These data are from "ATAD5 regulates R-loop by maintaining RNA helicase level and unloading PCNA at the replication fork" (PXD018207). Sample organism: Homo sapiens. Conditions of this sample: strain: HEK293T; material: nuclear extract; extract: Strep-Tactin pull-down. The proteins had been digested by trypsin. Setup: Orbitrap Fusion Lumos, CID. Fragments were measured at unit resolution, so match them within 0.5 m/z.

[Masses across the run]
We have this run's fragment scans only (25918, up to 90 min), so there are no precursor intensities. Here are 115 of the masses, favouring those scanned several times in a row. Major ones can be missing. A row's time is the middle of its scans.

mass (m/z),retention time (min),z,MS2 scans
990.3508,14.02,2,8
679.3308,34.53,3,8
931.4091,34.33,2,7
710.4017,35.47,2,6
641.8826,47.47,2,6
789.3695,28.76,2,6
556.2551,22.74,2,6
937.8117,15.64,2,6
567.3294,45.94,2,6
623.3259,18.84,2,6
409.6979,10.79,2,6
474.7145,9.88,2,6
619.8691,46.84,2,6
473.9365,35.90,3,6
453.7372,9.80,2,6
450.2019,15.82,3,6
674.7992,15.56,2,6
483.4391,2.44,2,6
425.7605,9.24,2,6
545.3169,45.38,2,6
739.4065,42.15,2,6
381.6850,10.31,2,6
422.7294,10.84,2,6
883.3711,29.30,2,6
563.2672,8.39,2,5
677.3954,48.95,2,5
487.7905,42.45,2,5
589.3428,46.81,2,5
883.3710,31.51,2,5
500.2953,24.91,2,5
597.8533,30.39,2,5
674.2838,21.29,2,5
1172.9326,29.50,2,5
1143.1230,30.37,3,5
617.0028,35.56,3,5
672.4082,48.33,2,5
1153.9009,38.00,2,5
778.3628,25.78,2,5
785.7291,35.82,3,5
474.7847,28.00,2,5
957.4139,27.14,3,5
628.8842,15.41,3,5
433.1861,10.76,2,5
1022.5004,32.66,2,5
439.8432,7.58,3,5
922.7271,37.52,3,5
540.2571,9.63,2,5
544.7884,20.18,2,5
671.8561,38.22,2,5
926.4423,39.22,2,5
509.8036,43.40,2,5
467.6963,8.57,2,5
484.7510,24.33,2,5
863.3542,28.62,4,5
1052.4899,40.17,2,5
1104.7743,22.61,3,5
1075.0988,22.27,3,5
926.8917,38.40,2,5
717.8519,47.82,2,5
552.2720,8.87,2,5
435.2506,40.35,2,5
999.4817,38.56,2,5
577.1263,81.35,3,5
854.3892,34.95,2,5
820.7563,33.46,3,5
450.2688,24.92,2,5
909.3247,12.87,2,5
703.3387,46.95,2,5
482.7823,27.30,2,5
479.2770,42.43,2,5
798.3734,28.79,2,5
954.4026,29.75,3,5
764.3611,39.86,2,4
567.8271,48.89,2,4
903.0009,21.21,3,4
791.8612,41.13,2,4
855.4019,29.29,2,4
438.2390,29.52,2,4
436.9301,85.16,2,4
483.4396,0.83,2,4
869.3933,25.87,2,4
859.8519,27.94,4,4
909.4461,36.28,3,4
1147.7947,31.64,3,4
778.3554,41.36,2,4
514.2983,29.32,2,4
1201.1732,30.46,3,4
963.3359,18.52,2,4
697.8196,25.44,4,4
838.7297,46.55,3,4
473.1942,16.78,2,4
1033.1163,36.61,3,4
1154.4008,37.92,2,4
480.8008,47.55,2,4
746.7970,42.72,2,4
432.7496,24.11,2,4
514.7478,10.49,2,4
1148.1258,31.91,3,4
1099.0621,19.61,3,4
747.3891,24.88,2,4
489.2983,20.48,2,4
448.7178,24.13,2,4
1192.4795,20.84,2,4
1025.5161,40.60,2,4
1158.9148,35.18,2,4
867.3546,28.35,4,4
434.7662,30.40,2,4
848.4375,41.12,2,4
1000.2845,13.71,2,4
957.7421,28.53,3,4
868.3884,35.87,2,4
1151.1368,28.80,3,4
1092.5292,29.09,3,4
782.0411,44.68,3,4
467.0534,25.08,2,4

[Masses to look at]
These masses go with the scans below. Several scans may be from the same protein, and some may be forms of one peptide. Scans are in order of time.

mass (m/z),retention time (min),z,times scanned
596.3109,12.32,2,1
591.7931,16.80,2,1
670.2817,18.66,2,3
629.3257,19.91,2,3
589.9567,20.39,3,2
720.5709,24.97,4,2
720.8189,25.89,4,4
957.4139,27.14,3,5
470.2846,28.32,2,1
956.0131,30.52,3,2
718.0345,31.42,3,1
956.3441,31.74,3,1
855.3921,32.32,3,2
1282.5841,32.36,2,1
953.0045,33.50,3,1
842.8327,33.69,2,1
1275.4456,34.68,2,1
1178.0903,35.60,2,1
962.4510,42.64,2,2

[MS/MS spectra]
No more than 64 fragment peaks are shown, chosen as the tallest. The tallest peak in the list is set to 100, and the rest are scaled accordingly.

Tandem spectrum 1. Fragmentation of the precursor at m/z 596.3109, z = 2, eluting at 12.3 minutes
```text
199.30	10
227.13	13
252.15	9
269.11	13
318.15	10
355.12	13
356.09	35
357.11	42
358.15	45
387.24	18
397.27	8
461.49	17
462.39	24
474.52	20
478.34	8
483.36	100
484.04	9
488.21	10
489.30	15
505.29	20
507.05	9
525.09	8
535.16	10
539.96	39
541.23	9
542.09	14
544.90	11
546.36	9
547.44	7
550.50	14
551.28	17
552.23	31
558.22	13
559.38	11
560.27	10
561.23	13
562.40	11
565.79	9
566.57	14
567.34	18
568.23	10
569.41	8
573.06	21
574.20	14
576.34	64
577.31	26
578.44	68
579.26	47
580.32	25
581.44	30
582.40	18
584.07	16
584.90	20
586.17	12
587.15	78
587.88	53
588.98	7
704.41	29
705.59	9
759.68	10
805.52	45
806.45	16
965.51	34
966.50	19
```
Peptide call: ILC(+57.02)TKSENAR (0.50) / ILC(+57.02)TKAENSR (0.50)
Source protein: Keratin, type I cuticular Ha1 (KRT31, Q15323) (or a close relative), a common contaminant, if the peptide is right
Assignments (top candidate): 199.30 is a2+, 227.13 is b2+, 387.24 is b3+, 483.36 is y8++, 488.21 is b4+, 489.30 is y4+, 539.96 is y9++, 576.34 is y5+, 577.31 is y5+ isotope, 587.15 is parent-H2O++, 704.41 is y6+, 705.59 is y6+ isotope, 805.52 is y7+, 806.45 is y7+ isotope, 965.51 is y8+, 966.50 is y8+ isotope

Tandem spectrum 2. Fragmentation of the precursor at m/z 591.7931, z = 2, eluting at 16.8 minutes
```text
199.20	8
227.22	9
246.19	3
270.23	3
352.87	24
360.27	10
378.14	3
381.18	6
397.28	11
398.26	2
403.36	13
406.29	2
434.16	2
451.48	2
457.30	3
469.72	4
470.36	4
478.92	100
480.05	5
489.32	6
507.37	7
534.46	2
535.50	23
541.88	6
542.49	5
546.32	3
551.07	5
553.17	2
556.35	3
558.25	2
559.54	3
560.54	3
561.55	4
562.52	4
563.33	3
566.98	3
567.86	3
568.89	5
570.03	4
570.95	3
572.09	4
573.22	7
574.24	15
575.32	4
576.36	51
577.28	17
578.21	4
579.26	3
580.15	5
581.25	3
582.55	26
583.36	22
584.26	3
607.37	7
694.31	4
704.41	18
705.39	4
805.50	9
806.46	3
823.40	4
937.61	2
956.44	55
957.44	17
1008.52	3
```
Peptide call: ILC(+47.98)TKSENAR (0.90)
Source protein: Keratin, type I cuticular Ha1 (KRT31, Q15323) (or a close relative), a common contaminant
Assignments: 199.20 is a2+, 227.22 is b2+, 246.19 is y2+, 352.87 is y6++, 360.27 is y3+, 378.14 is b3+, 403.36 is y7++ or b7-H2O++, 478.92 is y8++, 489.32 is y4+, 535.50 is y9++, 558.25 is y5-H2O+, 576.36 is y5+, 577.28 is y5+ isotope, 607.37 is b5+, 694.31 is b6+, 704.41 is y6+, 705.39 is y6+ isotope, 805.50 is y7+, 823.40 is b7+, 937.61 is b8+, 956.44 is y8+, 957.44 is y8+ isotope, 1008.52 is b9+

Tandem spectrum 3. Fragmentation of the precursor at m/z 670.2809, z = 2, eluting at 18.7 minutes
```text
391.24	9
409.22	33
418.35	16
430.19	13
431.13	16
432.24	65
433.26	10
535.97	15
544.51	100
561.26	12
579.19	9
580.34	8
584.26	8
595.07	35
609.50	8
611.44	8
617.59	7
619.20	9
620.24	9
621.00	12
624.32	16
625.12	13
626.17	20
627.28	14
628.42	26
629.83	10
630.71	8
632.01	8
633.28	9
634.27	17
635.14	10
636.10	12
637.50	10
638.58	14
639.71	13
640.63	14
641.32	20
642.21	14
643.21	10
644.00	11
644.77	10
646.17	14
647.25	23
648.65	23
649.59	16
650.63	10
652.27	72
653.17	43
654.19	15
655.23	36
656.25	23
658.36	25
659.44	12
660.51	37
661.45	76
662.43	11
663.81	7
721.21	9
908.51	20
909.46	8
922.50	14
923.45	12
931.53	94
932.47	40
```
Peptide call: C(+47.98)TRPIC(+57.02)EPC(+57.02)R (0.85)
Source protein: Keratin-associated protein 2-1 (KRTAP2-1, Q9BYU5) (or a close relative), a common contaminant
Assignments: 391.24 is b3-H2O+, 409.22 is b3+, 432.24 is y3+, 433.26 is y3+ isotope, 544.51 is y8++, 561.26 is y4+, 595.07 is y9++, 661.45 is parent-H2O++, 721.21 is y5+, 908.51 is b7+, 909.46 is b7+ isotope, 931.53 is y7+, 932.47 is y7+ isotope

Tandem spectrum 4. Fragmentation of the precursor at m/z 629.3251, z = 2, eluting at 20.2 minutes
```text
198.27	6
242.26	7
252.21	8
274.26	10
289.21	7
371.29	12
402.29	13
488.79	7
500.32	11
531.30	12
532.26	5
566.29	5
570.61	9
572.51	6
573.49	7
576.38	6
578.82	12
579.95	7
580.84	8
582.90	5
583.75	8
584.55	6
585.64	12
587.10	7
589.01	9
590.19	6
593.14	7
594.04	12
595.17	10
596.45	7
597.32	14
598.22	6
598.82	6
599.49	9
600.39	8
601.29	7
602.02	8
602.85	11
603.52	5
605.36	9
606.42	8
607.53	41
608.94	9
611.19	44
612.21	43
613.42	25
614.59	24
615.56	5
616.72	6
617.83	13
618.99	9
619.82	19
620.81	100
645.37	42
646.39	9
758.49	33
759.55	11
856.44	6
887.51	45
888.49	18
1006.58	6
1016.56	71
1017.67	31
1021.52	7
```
Peptide call: LQQ(+0.98)ELDQLNR (0.98)
Source protein: Centriolin (CNTRL, Q7Z7A1)
Assignments: 242.26 is b2+, 289.21 is y2+, 371.29 is b3+, 402.29 is y3+, 500.32 is b4+, 596.45 is b5-NH3+, 613.42 is b5+, 620.81 is parent-H2O++, 645.37 is y5+, 646.39 is y5+ isotope, 758.49 is y6+, 759.55 is y6+ isotope, 856.44 is b7+, 887.51 is y7+, 888.49 is y7+ isotope, 1016.56 is y8+, 1017.67 is y8+ isotope

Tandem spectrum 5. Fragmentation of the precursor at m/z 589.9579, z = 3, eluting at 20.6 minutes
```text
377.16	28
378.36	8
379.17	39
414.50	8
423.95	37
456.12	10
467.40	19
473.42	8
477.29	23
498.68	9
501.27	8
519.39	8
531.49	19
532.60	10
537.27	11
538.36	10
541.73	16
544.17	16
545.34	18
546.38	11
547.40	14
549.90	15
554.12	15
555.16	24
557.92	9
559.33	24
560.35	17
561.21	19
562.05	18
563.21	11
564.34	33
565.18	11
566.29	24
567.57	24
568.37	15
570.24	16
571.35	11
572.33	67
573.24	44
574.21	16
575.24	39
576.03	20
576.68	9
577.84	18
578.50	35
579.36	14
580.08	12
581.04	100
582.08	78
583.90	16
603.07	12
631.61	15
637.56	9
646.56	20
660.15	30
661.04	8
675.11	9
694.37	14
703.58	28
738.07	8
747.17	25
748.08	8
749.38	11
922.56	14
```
Peptide call: AGFSSGSLKSPGGASGGSTR (0.99)
Source protein: Keratin, type I cuticular Ha5 (KRT35, Q92764) (or a close relative), a common contaminant
Assignments: 423.95 is y10++, 467.40 is y11++, 477.29 is y5+, 531.49 is y12++, 564.34 is y6+, 565.18 is y6+ isotope, 567.57 is b13++, 603.07 is b14++, 631.61 is y14++, 646.56 is b15++, 660.15 is y15++, 703.58 is y16++ or b17++, 747.17 is y17++ or b18++, 749.38 is y9+, 922.56 is b10+

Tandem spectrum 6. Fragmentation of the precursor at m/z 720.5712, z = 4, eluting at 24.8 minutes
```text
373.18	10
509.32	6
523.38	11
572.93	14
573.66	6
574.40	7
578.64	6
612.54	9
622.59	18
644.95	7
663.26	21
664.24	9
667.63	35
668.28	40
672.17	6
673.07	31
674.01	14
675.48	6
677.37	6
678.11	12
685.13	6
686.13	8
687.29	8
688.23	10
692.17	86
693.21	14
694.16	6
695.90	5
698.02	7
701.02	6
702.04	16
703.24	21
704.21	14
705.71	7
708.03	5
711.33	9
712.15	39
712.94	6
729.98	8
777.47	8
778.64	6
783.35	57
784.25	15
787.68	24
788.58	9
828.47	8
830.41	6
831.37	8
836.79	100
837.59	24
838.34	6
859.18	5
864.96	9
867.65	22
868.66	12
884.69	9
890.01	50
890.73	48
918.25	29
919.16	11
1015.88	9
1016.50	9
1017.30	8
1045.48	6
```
Peptide call: DPC(+57.02)C(+57.02)C(+57.02)RPVTC(+57.02)QTTVC(+57.02)RPVTC(+57.02)VPR (0.99)
Source protein: Keratin-associated protein 2-1 (KRTAP2-1, Q9BYU5) (or a close relative), a common contaminant
Assignments: 373.18 is b3+, 523.38 is b8++, 612.54 is y15+++, 622.59 is y10++, 673.07 is y11++, 783.35 is y19+++, 787.68 is y13++, 828.47 is y7+, 836.79 is y20+++, 867.65 is y14++, 890.01 is y21+++, 918.25 is y15++ or a7+, 1016.50 is y17++, 1045.48 is b8+

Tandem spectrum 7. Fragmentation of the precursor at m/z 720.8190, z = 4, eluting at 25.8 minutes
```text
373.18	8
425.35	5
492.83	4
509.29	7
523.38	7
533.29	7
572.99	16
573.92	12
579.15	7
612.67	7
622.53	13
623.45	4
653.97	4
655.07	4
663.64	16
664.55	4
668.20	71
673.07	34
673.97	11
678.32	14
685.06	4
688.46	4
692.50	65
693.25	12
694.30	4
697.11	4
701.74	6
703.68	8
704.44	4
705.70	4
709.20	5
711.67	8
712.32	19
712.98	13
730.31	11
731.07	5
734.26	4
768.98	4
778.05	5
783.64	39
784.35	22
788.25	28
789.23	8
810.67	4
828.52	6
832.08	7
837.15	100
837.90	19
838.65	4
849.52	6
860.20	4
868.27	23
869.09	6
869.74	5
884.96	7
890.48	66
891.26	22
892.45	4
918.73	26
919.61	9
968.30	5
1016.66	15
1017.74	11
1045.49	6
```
Compared with scan 6, this peptide measures about 0.99 Da heavier. The peaks in common include that scan's b8+, y7+, y10++, y11++, y17++, y19+++, y20+++ and y21+++.
Peptide call: DPC(+57.02)C(+57.02)C(+57.02)RPVTC(+57.02)Q(+0.98)TTVC(+57.02)RPVTC(+57.02)VPR (0.85)
Source protein: Keratin-associated protein 2-1 (KRTAP2-1, Q9BYU5) (or a close relative), a common contaminant
Assignments: 373.18 is b3+, 533.29 is b4+, 622.53 is y10++, 673.07 is y11++, 678.32 is y17+++, 730.31 is y18+++, 768.98 is b12++, 783.64 is y19+++, 784.35 is b19+++, 788.25 is y13++, 828.52 is y7+, 837.15 is y20+++, 868.27 is y14++, 890.48 is y21+++, 918.73 is y15++, 1016.66 is y17++, 1045.49 is b8+

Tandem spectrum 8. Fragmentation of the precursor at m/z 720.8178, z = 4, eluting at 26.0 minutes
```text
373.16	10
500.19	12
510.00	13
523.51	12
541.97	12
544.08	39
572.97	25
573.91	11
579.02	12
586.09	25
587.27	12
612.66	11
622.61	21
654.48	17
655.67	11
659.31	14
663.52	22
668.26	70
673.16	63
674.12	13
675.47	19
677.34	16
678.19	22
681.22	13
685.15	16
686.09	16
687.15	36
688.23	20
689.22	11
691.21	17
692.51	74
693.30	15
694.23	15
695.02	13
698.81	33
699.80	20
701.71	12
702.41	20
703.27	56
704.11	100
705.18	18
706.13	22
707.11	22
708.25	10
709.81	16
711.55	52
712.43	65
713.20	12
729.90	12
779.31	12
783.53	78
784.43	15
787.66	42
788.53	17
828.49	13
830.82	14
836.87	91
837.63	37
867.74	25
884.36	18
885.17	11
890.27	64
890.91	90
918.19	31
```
Peptide call: DPC(+57.02)C(+57.02)C(+57.02)RPVTC(+57.02)Q(+0.98)TTVC(+57.02)RPVTC(+57.02)VPR (0.35) / DPC(+57.02)C(+57.02)C(+57.02)RPVTC(+57.02)QTTVC(+57.02)R(+0.98)PVTC(+57.02)VPR (0.25) / DPC(+57.02)C(+57.02)C(+57.02)R(+0.98)PVTC(+57.02)QTTVC(+57.02)RPVTC(+57.02)VPR (0.20)
Source protein: Keratin-associated protein 2-1 (KRTAP2-1, Q9BYU5) (or a close relative), a common contaminant, if the peptide is right
Assignments (top candidate): 373.16 is b3+, 673.16 is y11++, 783.53 is y19+++, 787.66 is y13++, 828.49 is y7+, 836.87 is y20+++, 890.27 is y21+++

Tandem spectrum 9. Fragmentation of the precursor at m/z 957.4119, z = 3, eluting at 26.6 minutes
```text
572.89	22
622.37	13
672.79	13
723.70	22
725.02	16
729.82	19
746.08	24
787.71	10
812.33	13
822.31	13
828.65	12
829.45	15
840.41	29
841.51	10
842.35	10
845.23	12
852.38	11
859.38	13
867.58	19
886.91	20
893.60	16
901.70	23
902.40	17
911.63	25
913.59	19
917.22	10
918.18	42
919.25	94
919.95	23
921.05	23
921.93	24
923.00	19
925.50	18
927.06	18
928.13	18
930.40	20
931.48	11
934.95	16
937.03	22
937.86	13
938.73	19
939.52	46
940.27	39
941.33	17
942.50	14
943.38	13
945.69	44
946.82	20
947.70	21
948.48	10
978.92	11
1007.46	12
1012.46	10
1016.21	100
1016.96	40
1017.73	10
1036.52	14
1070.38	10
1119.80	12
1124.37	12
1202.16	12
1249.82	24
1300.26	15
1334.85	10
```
Compared with scan 6, this peptide measures about 9.04 Da lighter. Shared peaks include scan 6's y11++, y13++, y14++ and y17++.
Peptide call: DPC(+57.02)C(+57.02)C(+47.98)RPVTC(+57.02)QTTVC(+57.02)RPVTC(+57.02)VPR (0.85)
Source protein: Keratin-associated protein 2-1 (KRTAP2-1, Q9BYU5) (or a close relative), a common contaminant
Assignments: 672.79 is y11++, 787.71 is y13++, 822.31 is b6-H2O+, 867.58 is y14++, 918.18 is y15++, 919.25 is y22+++ or b7-H2O+, 1016.21 is y17++, 1070.38 is b17++, 1249.82 is y20++, 1300.26 is b21++

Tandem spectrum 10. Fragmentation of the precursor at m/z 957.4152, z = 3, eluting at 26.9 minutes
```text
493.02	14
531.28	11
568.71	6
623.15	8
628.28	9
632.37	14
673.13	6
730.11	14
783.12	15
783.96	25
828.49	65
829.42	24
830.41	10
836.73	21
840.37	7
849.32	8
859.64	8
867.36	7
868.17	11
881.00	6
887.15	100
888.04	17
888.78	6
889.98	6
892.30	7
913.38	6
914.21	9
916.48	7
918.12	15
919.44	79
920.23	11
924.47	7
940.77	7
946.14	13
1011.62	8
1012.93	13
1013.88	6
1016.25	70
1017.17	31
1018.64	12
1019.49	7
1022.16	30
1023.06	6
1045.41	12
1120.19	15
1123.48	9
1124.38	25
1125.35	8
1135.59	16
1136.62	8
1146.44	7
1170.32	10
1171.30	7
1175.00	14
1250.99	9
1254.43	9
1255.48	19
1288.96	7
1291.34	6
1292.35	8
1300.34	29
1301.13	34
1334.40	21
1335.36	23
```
Relative to scan 6, the neutral mass is about 9.03 Da lighter. Recurring here: scan 6's b8+ and y7+. Shifted by that mass, divided by the ion's charge: scan 6's y13++ to 783.12, y17++ to 1011.62, y21+++ to 887.15.
Peptide call: DPC(+57.02)C(+57.02)C(+57.02)RPVTC(+57.02)QTTVC(+47.98)RPVTC(+57.02)VPR (0.85)
Source protein: Keratin-associated protein 2-1 (KRTAP2-1, Q9BYU5) (or a close relative), a common contaminant
Assignments: 493.02 is y8++, 531.28 is y4+, 632.37 is y5+, 783.12 is y13++, 828.49 is y7+, 829.42 is y7+ isotope, 849.32 is b6+, 859.64 is b14-H2O++, 887.15 is y21+++, 919.44 is y22+++, 1011.62 is y17++, 1012.93 is b16-H2O++, 1022.16 is b16++, 1045.41 is b8+, 1120.19 is b18++, 1135.59 is y9+, 1136.62 is y9+ isotope, 1146.44 is b9+, 1250.99 is b20++, 1300.34 is b21++

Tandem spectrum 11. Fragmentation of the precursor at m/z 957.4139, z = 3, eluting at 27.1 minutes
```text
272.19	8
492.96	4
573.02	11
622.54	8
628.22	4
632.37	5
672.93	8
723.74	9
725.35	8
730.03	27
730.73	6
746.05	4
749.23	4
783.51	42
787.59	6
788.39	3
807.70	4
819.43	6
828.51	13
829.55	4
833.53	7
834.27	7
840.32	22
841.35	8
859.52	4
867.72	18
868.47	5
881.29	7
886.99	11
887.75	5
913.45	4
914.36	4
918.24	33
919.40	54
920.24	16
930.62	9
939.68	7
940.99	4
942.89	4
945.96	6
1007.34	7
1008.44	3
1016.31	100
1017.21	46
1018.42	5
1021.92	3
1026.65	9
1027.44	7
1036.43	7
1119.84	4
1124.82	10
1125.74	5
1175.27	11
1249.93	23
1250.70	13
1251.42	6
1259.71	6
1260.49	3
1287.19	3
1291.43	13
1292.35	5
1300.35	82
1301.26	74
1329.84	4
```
The same precursor as scan 10 and at about the same time. A modification may sit on another residue here, which would move the fragments between the two sites. Recurring here: scan 10's b16++, b21++, y5+, y7+, y8++ and y21+++.
Peptide call: DPC(+57.02)C(+47.98)C(+57.02)RPVTC(+57.02)QTTVC(+57.02)RPVTC(+57.02)VPR (0.85)
Source protein: Keratin-associated protein 2-1 (KRTAP2-1, Q9BYU5) (or a close relative), a common contaminant
Assignments: 272.19 is y2+, 492.96 is y8++, 573.02 is y9++ or y14-H2O+++, 622.54 is y10++, 632.37 is y5+, 672.93 is y11++, 723.74 is y12++, 730.03 is y18+++, 783.51 is y19+++, 787.59 is y13++, 828.51 is y7+, 829.55 is y7+ isotope, 840.32 is b6+, 841.35 is b6+ isotope, 867.72 is y14++, 886.99 is y21+++, 918.24 is y15++, 919.40 is y22+++ or b7-H2O+, 1016.31 is y17++, 1021.92 is b16++, 1036.43 is b8+, 1249.93 is y20++, 1291.43 is b21-H2O++ or b21-NH3++, 1300.35 is b21++, 1329.84 is y21++

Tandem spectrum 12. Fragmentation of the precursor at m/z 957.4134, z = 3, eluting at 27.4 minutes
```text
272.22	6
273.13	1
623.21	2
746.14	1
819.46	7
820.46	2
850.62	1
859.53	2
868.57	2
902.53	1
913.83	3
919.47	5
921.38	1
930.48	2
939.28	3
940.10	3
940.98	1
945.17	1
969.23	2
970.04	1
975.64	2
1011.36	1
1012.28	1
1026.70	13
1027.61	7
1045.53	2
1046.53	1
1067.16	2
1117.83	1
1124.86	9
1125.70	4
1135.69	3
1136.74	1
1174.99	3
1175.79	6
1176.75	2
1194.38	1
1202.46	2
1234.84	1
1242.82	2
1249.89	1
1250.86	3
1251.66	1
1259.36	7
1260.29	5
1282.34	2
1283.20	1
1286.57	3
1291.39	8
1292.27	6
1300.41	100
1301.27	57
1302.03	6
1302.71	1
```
Same precursor as scan 10. A modification may sit on another residue here, which would move the fragments between the two sites. Recurring here: scan 10's b20++, b21++ and y9+.
Peptide call: DPC(+57.02)C(+57.02)C(+57.02)RPVTC(+57.02)QTTVC(+57.02)RPVTC(+47.98)VPR (0.85)
Source protein: Keratin-associated protein 2-1 (KRTAP2-1, Q9BYU5) (or a close relative), a common contaminant
Assignments: 272.22 is y2+, 819.46 is y7+, 820.46 is y7+ isotope, 1026.70 is b16++, 1124.86 is b18++, 1135.69 is y9+, 1136.74 is y9+ isotope, 1174.99 is b19++, 1250.86 is b20++, 1291.39 is b21-H2O++, 1300.41 is b21++

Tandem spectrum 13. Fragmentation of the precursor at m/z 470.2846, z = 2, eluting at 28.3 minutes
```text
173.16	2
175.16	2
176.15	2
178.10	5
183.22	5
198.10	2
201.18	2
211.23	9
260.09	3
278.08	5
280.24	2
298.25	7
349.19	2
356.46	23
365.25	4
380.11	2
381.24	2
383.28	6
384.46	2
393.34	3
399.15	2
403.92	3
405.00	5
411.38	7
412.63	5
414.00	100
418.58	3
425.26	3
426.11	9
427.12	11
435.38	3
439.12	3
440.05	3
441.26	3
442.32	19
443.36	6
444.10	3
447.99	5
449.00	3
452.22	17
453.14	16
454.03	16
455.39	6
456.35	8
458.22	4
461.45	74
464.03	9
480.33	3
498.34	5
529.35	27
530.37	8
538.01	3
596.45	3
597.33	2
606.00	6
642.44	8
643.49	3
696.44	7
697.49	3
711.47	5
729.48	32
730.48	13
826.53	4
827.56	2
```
Peptide call: LPSLSPVAR (0.90)
Source protein: Keratin, type I cuticular Ha5 (KRT35, Q92764) (or a close relative), a common contaminant
Assignments: 175.16 is y1+, 183.22 is a2+, 211.23 is b2+, 280.24 is b3-H2O+, 298.25 is b3+, 356.46 is y7-H2O++, 393.34 is b4-H2O+, 411.38 is b4+, 414.00 is y8++, 425.26 is y4-NH3+, 442.32 is y4+, 443.36 is y4+ isotope, 461.45 is parent-H2O++, 480.33 is b5-H2O+, 498.34 is b5+, 529.35 is y5+, 530.37 is y5+ isotope, 642.44 is y6+, 643.49 is y6+ isotope, 711.47 is y7-H2O+, 729.48 is y7+, 730.48 is y7+ isotope, 826.53 is y8+, 827.56 is y8+ isotope

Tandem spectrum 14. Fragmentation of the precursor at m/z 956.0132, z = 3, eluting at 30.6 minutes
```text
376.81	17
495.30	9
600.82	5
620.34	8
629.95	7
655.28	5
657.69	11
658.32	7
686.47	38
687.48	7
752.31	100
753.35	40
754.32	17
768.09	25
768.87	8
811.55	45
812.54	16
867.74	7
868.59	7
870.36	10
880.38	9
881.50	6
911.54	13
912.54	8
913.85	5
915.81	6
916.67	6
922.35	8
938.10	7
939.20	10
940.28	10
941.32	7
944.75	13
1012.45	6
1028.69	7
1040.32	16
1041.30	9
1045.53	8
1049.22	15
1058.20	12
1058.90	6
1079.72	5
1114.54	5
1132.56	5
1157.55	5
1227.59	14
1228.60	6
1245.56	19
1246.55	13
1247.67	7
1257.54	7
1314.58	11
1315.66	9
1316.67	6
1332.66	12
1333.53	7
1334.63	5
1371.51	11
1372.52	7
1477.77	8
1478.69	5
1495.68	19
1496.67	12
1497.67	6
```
Peptide call: TGSC(+57.02)C(+57.02)GSTFSSLSYGGGC(+57.02)C(+57.02)QPC(+57.02)C(+57.02)C(+57.02)R (0.99)
Source protein: Keratin-associated protein 2-1 (KRTAP2-1, Q9BYU5) (or a close relative), a common contaminant
Assignments: 376.81 is y5++, 495.30 is y3+, 600.82 is y8++, 655.28 is y4+, 657.69 is y10++ or b13-H2O++, 686.47 is y11++, 752.31 is y5+, 753.35 is y5+ isotope, 768.09 is y12++ or b15-H2O++, 811.55 is y13++, 880.38 is y6+, 881.50 is y6+ isotope, 911.54 is y15++, 913.85 is b18++, 1028.69 is y17++, 1040.32 is y7+, 1041.30 is y7+ isotope, 1045.53 is b10+, 1049.22 is b20-H2O++, 1058.20 is b20++, 1114.54 is b11-H2O+, 1132.56 is b11+, 1227.59 is b12-H2O+, 1228.60 is b12-H2O+ isotope, 1245.56 is b12+, 1246.55 is b12+ isotope, 1314.58 is y10+ or b13-H2O+, 1332.66 is b13+, 1333.53 is b13+ isotope, 1371.51 is y11+, 1372.52 is y11+ isotope, 1495.68 is b14+, 1496.67 is b14+ isotope

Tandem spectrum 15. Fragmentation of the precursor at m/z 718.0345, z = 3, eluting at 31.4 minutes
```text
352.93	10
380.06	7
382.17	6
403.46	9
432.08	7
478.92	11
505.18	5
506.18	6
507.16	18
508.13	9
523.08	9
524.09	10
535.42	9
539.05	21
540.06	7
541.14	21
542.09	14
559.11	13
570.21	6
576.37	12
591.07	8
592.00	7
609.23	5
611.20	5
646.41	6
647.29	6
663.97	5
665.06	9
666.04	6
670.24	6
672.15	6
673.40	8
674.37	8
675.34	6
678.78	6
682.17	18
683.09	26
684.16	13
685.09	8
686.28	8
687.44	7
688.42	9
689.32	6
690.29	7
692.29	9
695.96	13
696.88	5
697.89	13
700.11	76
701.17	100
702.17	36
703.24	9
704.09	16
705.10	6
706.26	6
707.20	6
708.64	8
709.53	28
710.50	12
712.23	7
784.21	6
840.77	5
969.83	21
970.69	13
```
Relative to scan 2, the neutral mass is about 969.51 Da heavier. Recurring here: scan 2's y5+, y6++, y8++ and y9++.
Peptide call: TIEELQQKILC(+47.98)TKSENAR (0.90)
Source protein: Keratin, type I cuticular Ha1 (KRT31, Q15323) (or a close relative), a common contaminant
Assignments: 352.93 is y6++, 403.46 is y7++, 478.92 is y8++, 535.42 is y9++, 576.37 is y5+, 674.37 is b11++, 784.21 is y13++, 969.83 is y16++

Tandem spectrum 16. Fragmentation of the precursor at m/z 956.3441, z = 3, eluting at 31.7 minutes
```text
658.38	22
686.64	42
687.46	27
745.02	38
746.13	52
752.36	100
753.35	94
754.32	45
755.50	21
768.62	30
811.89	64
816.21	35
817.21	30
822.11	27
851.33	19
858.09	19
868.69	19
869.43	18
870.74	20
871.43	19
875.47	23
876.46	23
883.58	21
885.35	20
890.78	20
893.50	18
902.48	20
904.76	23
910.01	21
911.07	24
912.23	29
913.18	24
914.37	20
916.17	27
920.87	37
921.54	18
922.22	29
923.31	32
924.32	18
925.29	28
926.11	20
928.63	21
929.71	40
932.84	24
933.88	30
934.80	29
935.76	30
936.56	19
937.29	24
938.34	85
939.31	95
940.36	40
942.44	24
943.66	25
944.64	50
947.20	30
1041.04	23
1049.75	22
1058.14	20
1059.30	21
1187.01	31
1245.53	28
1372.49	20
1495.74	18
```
Relative to scan 14, the neutral mass is about 0.99 Da heavier. Recurring here: that scan's b12+, b14+, y5+ and y13++.
Peptide call: TGSC(+57.02)C(+57.02)GSTFSSLSYGGGC(+57.02)C(+57.02)Q(+0.98)PC(+57.02)C(+57.02)C(+57.02)R (0.70)
Source protein: Keratin-associated protein 2-1 (KRTAP2-1, Q9BYU5) (or a close relative), a common contaminant, if the peptide is right
Assignments: 752.36 is y5+, 768.62 is y12++, 811.89 is y13++, 868.69 is y14++, 912.23 is y15++, 1187.01 is b22++, 1245.53 is b12+, 1372.49 is y11+, 1495.74 is b14+

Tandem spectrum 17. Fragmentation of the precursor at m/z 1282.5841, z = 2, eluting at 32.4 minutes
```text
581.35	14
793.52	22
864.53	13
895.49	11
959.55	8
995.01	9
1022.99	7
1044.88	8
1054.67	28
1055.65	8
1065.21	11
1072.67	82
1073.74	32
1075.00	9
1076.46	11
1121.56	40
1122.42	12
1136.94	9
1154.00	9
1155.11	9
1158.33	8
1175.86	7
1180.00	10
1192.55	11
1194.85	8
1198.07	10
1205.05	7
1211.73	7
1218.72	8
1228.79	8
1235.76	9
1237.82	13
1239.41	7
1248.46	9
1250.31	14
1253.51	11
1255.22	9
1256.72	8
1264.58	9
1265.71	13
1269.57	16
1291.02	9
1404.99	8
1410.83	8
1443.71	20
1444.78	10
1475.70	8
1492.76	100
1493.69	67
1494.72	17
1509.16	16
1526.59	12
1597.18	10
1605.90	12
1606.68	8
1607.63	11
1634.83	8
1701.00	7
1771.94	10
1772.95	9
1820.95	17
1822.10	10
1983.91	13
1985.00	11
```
Peptide call: GLLESEDSKLPC(+57.02)NPC(+57.02)APDYSPSK (0.90)
Source protein: Keratin, type I cuticular Ha5 (KRT35, Q92764) (or a close relative), a common contaminant
Assignments: 581.35 is y5+, 793.52 is y7+, 864.53 is y8+, 959.55 is b9+, 1054.67 is b10-H2O+, 1072.67 is b10+, 1073.74 is b10+ isotope, 1121.56 is y10+, 1122.42 is y10+ isotope, 1235.76 is y11+, 1443.71 is b13+, 1444.78 is b13+ isotope, 1475.70 is y13-NH3+, 1492.76 is y13+, 1493.69 is y13+ isotope, 1605.90 is y14+, 1701.00 is b15+, 1771.94 is b16+, 1772.95 is b16+ isotope, 1820.95 is y16+, 1822.10 is y16+ isotope, 1983.91 is b18+, 1985.00 is b18+ isotope

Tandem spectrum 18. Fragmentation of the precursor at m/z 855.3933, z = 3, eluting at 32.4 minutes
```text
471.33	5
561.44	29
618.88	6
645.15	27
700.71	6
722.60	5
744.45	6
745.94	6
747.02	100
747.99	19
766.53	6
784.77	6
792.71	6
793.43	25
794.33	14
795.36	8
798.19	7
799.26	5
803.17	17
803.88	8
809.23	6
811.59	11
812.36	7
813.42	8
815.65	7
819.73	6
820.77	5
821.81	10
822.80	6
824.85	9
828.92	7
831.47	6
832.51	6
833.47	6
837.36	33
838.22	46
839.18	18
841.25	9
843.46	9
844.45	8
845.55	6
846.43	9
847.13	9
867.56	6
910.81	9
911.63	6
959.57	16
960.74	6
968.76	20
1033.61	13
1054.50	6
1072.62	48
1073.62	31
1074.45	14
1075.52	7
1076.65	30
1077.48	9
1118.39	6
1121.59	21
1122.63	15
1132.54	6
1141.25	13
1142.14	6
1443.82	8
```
The same neutral mass as scan 17, at another charge and at about the same time. Recurring here: scan 17's b9+, b10+, b13+, y7+ and y10+.
Peptide call: GLLESEDSKLPC(+57.02)NPC(+57.02)APDYSPSK (0.90)
Source protein: Keratin, type I cuticular Ha5 (KRT35, Q92764) (or a close relative), a common contaminant
Assignments: 561.44 is y10++, 722.60 is b13++, 744.45 is b7+, 747.02 is y13++, 793.43 is y7+, 794.33 is y7+ isotope, 813.42 is b8-H2O+, 831.47 is b8+, 846.43 is y8-H2O+, 867.56 is y15++, 910.81 is y16++, 959.57 is b9+, 960.74 is b9+ isotope, 968.76 is y17++, 1072.62 is b10+, 1073.62 is b10+ isotope, 1076.65 is y19++, 1121.59 is y10+, 1122.63 is y10+ isotope, 1141.25 is y20++, 1443.82 is b13+

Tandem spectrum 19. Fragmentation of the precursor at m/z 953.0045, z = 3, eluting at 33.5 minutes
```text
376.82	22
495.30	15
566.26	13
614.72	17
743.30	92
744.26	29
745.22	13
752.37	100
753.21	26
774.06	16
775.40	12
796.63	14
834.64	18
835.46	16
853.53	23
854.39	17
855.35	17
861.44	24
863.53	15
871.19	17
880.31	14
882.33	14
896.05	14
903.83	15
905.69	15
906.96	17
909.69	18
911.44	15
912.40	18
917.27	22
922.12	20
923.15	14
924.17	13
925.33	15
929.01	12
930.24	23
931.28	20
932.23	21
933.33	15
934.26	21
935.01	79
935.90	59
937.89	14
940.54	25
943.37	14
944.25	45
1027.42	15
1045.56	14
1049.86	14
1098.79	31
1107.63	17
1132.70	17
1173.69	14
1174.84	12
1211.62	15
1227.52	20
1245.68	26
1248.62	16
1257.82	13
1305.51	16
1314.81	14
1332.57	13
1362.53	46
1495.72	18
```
Peptide call: TGSC(+57.02)C(+57.02)GSTFSSLSYGGGC(+57.02)C(+47.98)QPC(+57.02)C(+57.02)C(+57.02)R (0.35)
Source protein: Keratin-associated protein 2-1 (KRTAP2-1, Q9BYU5) (or a close relative), a common contaminant, if the peptide is right
Assignments: 376.82 is y5++, 495.30 is y3+, 566.26 is b5+, 752.37 is y5+, 753.21 is y5+ isotope, 796.63 is b16-H2O++, 863.53 is y14++, 880.31 is y6+, 906.96 is y15++, 1027.42 is b10-H2O+, 1045.56 is b10+, 1132.70 is b11+, 1245.68 is b12+, 1248.62 is y9+, 1305.51 is y10+, 1332.57 is b13+, 1362.53 is y11+, 1495.72 is b14+

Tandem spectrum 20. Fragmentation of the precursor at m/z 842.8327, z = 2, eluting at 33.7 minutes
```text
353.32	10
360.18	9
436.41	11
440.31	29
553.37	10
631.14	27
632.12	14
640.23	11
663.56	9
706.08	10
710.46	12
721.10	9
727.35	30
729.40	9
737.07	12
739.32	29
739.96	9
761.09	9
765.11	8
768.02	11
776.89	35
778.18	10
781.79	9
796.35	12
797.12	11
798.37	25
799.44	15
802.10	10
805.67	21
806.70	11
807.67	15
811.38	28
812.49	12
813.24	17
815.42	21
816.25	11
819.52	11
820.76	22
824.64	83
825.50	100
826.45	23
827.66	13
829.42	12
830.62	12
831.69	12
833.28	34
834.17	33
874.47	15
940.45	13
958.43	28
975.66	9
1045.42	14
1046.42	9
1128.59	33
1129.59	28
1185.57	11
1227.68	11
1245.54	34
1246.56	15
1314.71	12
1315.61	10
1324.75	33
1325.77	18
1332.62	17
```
Against scan 14, the neutral mass is about 1181.37 Da lighter. Shared peaks include scan 14's b10+, b12+ and b13+.
Peptide call: TGSC(+57.02)C(+57.02)GSTFSSLSYGGG (0.90)
Source protein: Keratin-associated protein 2-1 (KRTAP2-1, Q9BYU5) (or a close relative), a common contaminant
Assignments: 353.32 is y4+, 440.31 is y5+, 553.37 is y6+, 640.23 is y7+, 727.35 is y8+, 811.38 is b8+, 812.49 is b8+ isotope, 874.47 is y9+, 940.45 is b9-H2O+, 958.43 is b9+, 975.66 is y10+, 1045.42 is b10+, 1046.42 is b10+ isotope, 1245.54 is b12+, 1246.56 is b12+ isotope, 1332.62 is b13+

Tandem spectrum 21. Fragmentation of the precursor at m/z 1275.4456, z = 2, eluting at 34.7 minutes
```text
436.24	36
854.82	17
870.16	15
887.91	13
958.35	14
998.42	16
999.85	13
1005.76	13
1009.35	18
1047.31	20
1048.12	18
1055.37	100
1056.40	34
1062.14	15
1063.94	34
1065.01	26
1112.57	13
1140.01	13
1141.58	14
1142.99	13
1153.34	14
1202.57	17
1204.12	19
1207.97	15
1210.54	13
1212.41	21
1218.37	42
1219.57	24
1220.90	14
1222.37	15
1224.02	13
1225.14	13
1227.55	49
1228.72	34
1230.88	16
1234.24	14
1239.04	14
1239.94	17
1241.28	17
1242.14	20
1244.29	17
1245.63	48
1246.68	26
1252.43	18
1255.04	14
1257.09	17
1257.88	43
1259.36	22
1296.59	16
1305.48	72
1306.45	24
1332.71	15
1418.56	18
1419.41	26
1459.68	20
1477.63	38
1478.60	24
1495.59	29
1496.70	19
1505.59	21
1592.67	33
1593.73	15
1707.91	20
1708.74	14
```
Against scan 14, this peptide measures about 316.14 Da lighter. The peaks in common include that scan's b12+, b13+ and b14+. Shifted by that mass: that scan's y5+ to 436.24 (y3+ here), y11+ to 1055.37 (y9+ here).
Peptide call: TGSC(+57.02)C(+57.02)GSTFSSLSYGGGC(+57.02)C(+57.02)QPC(+57.02)C(+57.02) (0.90)
Source protein: Keratin-associated protein 2-1 (KRTAP2-1, Q9BYU5) (or a close relative), a common contaminant
Assignments: 436.24 is y3+, 958.35 is b9+, 998.42 is y8+, 1055.37 is y9+, 1056.40 is y9+ isotope, 1218.37 is y10+, 1227.55 is b12-H2O+, 1228.72 is b12-H2O+ isotope, 1245.63 is b12+, 1246.68 is b12+ isotope, 1305.48 is y11+, 1306.45 is y11+ isotope, 1332.71 is b13+, 1418.56 is y12+, 1477.63 is b14-H2O+, 1478.60 is b14-H2O+ isotope, 1495.59 is b14+, 1496.70 is b14+ isotope, 1505.59 is y13+, 1592.67 is y14+, 1593.73 is y14+ isotope

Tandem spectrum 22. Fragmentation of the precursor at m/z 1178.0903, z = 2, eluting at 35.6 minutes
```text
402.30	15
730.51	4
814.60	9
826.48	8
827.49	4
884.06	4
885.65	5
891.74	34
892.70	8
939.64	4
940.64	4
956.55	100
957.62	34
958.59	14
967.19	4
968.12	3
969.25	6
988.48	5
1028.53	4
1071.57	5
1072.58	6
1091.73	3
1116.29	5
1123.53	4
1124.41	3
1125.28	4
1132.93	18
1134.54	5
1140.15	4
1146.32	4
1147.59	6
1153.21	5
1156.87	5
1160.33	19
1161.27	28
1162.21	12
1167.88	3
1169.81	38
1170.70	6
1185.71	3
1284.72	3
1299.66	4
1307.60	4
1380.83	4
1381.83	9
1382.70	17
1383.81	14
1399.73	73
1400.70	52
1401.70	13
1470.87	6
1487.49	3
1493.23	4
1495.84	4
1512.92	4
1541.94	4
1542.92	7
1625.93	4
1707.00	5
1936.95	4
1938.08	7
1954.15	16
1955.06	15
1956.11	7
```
Peptide call: C(+57.02)QLGDRLNVEVDAAPTVDLNR (0.99)
Source protein: Keratin, type I cuticular Ha1 (KRT31, Q15323) (or a close relative), a common contaminant
Assignments: 402.30 is b3+ or y3+, 730.51 is b6+, 814.60 is y7+, 826.48 is b7-NH3+, 827.49 is b7-NH3+ isotope, 885.65 is y8+, 891.74 is y16++, 940.64 is b8-NH3+, 956.55 is y9+, 1071.57 is y10+, 1185.71 is b10+, 1284.72 is b11+, 1299.66 is y12+, 1380.83 is y13-H2O+, 1381.83 is y13-NH3+ or b12-H2O+, 1382.70 is b12-NH3+, 1383.81 is b12-NH3+ isotope, 1399.73 is b12+, 1400.70 is b12+ isotope, 1470.87 is b13+, 1495.84 is y14-NH3+, 1512.92 is y14+, 1541.94 is b14+, 1625.93 is y15+, 1954.15 is y18+, 1955.06 is y18+ isotope

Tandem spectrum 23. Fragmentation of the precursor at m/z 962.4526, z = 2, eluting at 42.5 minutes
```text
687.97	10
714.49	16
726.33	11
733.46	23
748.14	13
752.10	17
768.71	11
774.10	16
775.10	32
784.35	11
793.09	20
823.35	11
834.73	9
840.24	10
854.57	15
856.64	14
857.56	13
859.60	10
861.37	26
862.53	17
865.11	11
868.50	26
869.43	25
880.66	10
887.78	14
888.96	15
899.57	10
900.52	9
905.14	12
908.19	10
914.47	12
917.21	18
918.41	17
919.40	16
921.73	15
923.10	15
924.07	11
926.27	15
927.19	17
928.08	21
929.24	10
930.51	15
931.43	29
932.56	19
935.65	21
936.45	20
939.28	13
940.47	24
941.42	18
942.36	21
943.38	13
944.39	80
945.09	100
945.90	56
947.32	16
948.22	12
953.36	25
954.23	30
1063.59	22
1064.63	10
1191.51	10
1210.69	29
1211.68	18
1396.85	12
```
Peptide call: (+42.01)-EVEQWFTTQTEELNK (0.30)
Source protein: Keratin, type I cuticular Ha1 (KRT31, Q15323) (or a close relative), a common contaminant, if the peptide is right
Assignments: 714.49 is b5+, 733.46 is y6+, 861.37 is b6+ or y7+, 944.39 is b7-H2O+, 1063.59 is y9+, 1064.63 is y9+ isotope, 1191.51 is b9+, 1210.69 is y10+, 1211.68 is y10+ isotope, 1396.85 is y11+

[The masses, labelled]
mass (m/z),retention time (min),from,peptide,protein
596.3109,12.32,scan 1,ILC(+57.02)TKSENAR (uncertain),"KRT31 (or a close relative), a contaminant, if the peptide is right"
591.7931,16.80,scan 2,ILC(+47.98)TKSENAR,"KRT31 (or a close relative), a contaminant"
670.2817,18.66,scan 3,C(+47.98)TRPIC(+57.02)EPC(+57.02)R,"KRTAP2-1 (or a close relative), a contaminant"
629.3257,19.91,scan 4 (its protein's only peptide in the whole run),LQQ(+0.98)ELDQLNR,CNTRL (rests on one peptide)
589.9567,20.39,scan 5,AGFSSGSLKSPGGASGGSTR,"KRT35 (or a close relative), a contaminant"
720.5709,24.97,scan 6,DPC(+57.02)C(+57.02)C(+57.02)RPVTC(+57.02)QTTVC(+57.02)RPVTC(+57.02)VPR,"KRTAP2-1 (or a close relative), a contaminant"
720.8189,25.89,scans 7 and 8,DPC(+57.02)C(+57.02)C(+57.02)RPVTC(+57.02)Q(+0.98)TTVC(+57.02)RPVTC(+57.02)VPR,"KRTAP2-1 (or a close relative), a contaminant"
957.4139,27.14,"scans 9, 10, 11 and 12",DPC(+57.02)C(+57.02)C(+57.02)RPVTC(+57.02)QTTVC(+57.02)RPVTC(+47.98)VPR,"KRTAP2-1 (or a close relative), a contaminant"
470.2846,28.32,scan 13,LPSLSPVAR,"KRT35 (or a close relative), a contaminant"
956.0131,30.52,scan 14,TGSC(+57.02)C(+57.02)GSTFSSLSYGGGC(+57.02)C(+57.02)QPC(+57.02)C(+57.02)C(+57.02)R,"KRTAP2-1 (or a close relative), a contaminant"
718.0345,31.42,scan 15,TIEELQQKILC(+47.98)TKSENAR,"KRT31 (or a close relative), a contaminant"
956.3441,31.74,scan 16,TGSC(+57.02)C(+57.02)GSTFSSLSYGGGC(+57.02)C(+57.02)Q(+0.98)PC(+57.02)C(+57.02)C(+57.02)R (uncertain),"KRTAP2-1 (or a close relative), a contaminant, if the peptide is right"
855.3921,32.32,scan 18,GLLESEDSKLPC(+57.02)NPC(+57.02)APDYSPSK,"KRT35 (or a close relative), a contaminant"
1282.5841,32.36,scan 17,GLLESEDSKLPC(+57.02)NPC(+57.02)APDYSPSK,"KRT35 (or a close relative), a contaminant"
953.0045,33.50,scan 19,TGSC(+57.02)C(+57.02)GSTFSSLSYGGGC(+57.02)C(+47.98)QPC(+57.02)C(+57.02)C(+57.02)R (only a guess),"KRTAP2-1 (or a close relative), a contaminant, if the peptide is right"
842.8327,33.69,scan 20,TGSC(+57.02)C(+57.02)GSTFSSLSYGGG,"KRTAP2-1 (or a close relative), a contaminant"
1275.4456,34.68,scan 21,TGSC(+57.02)C(+57.02)GSTFSSLSYGGGC(+57.02)C(+57.02)QPC(+57.02)C(+57.02),"KRTAP2-1 (or a close relative), a contaminant"
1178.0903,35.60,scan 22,C(+57.02)QLGDRLNVEVDAAPTVDLNR,"KRT31 (or a close relative), a contaminant"
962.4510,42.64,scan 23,(+42.01)-EVEQWFTTQTEELNK (only a guess),"KRT31 (or a close relative), a contaminant, if the peptide is right"

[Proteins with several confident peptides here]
- Scans 2, 15 and 22: 3 peptides of Keratin, type I cuticular Ha1 (KRT31, Q15323), a common contaminant. These scans cover residues 109-126 and 203-223 of its 416 residues. Scans 1 and 23 may belong here too.
- Scans 3, 6, 7, 9, 10, 11, 12, 14, 20 and 21: 5 peptides of Keratin-associated protein 2-1 (KRTAP2-1, Q9BYU5), a common contaminant. These scans cover residues 2-59 of its 128 residues. Each could also come from a close relative. Scans 8, 16 and 19 may belong here too.
- Scans 5, 13, 17 and 18: 3 peptides of Keratin, type I cuticular Ha5 (KRT35, Q92764), a common contaminant. These scans cover residues 8-27, 39-47 and 399-421 of its 455 residues.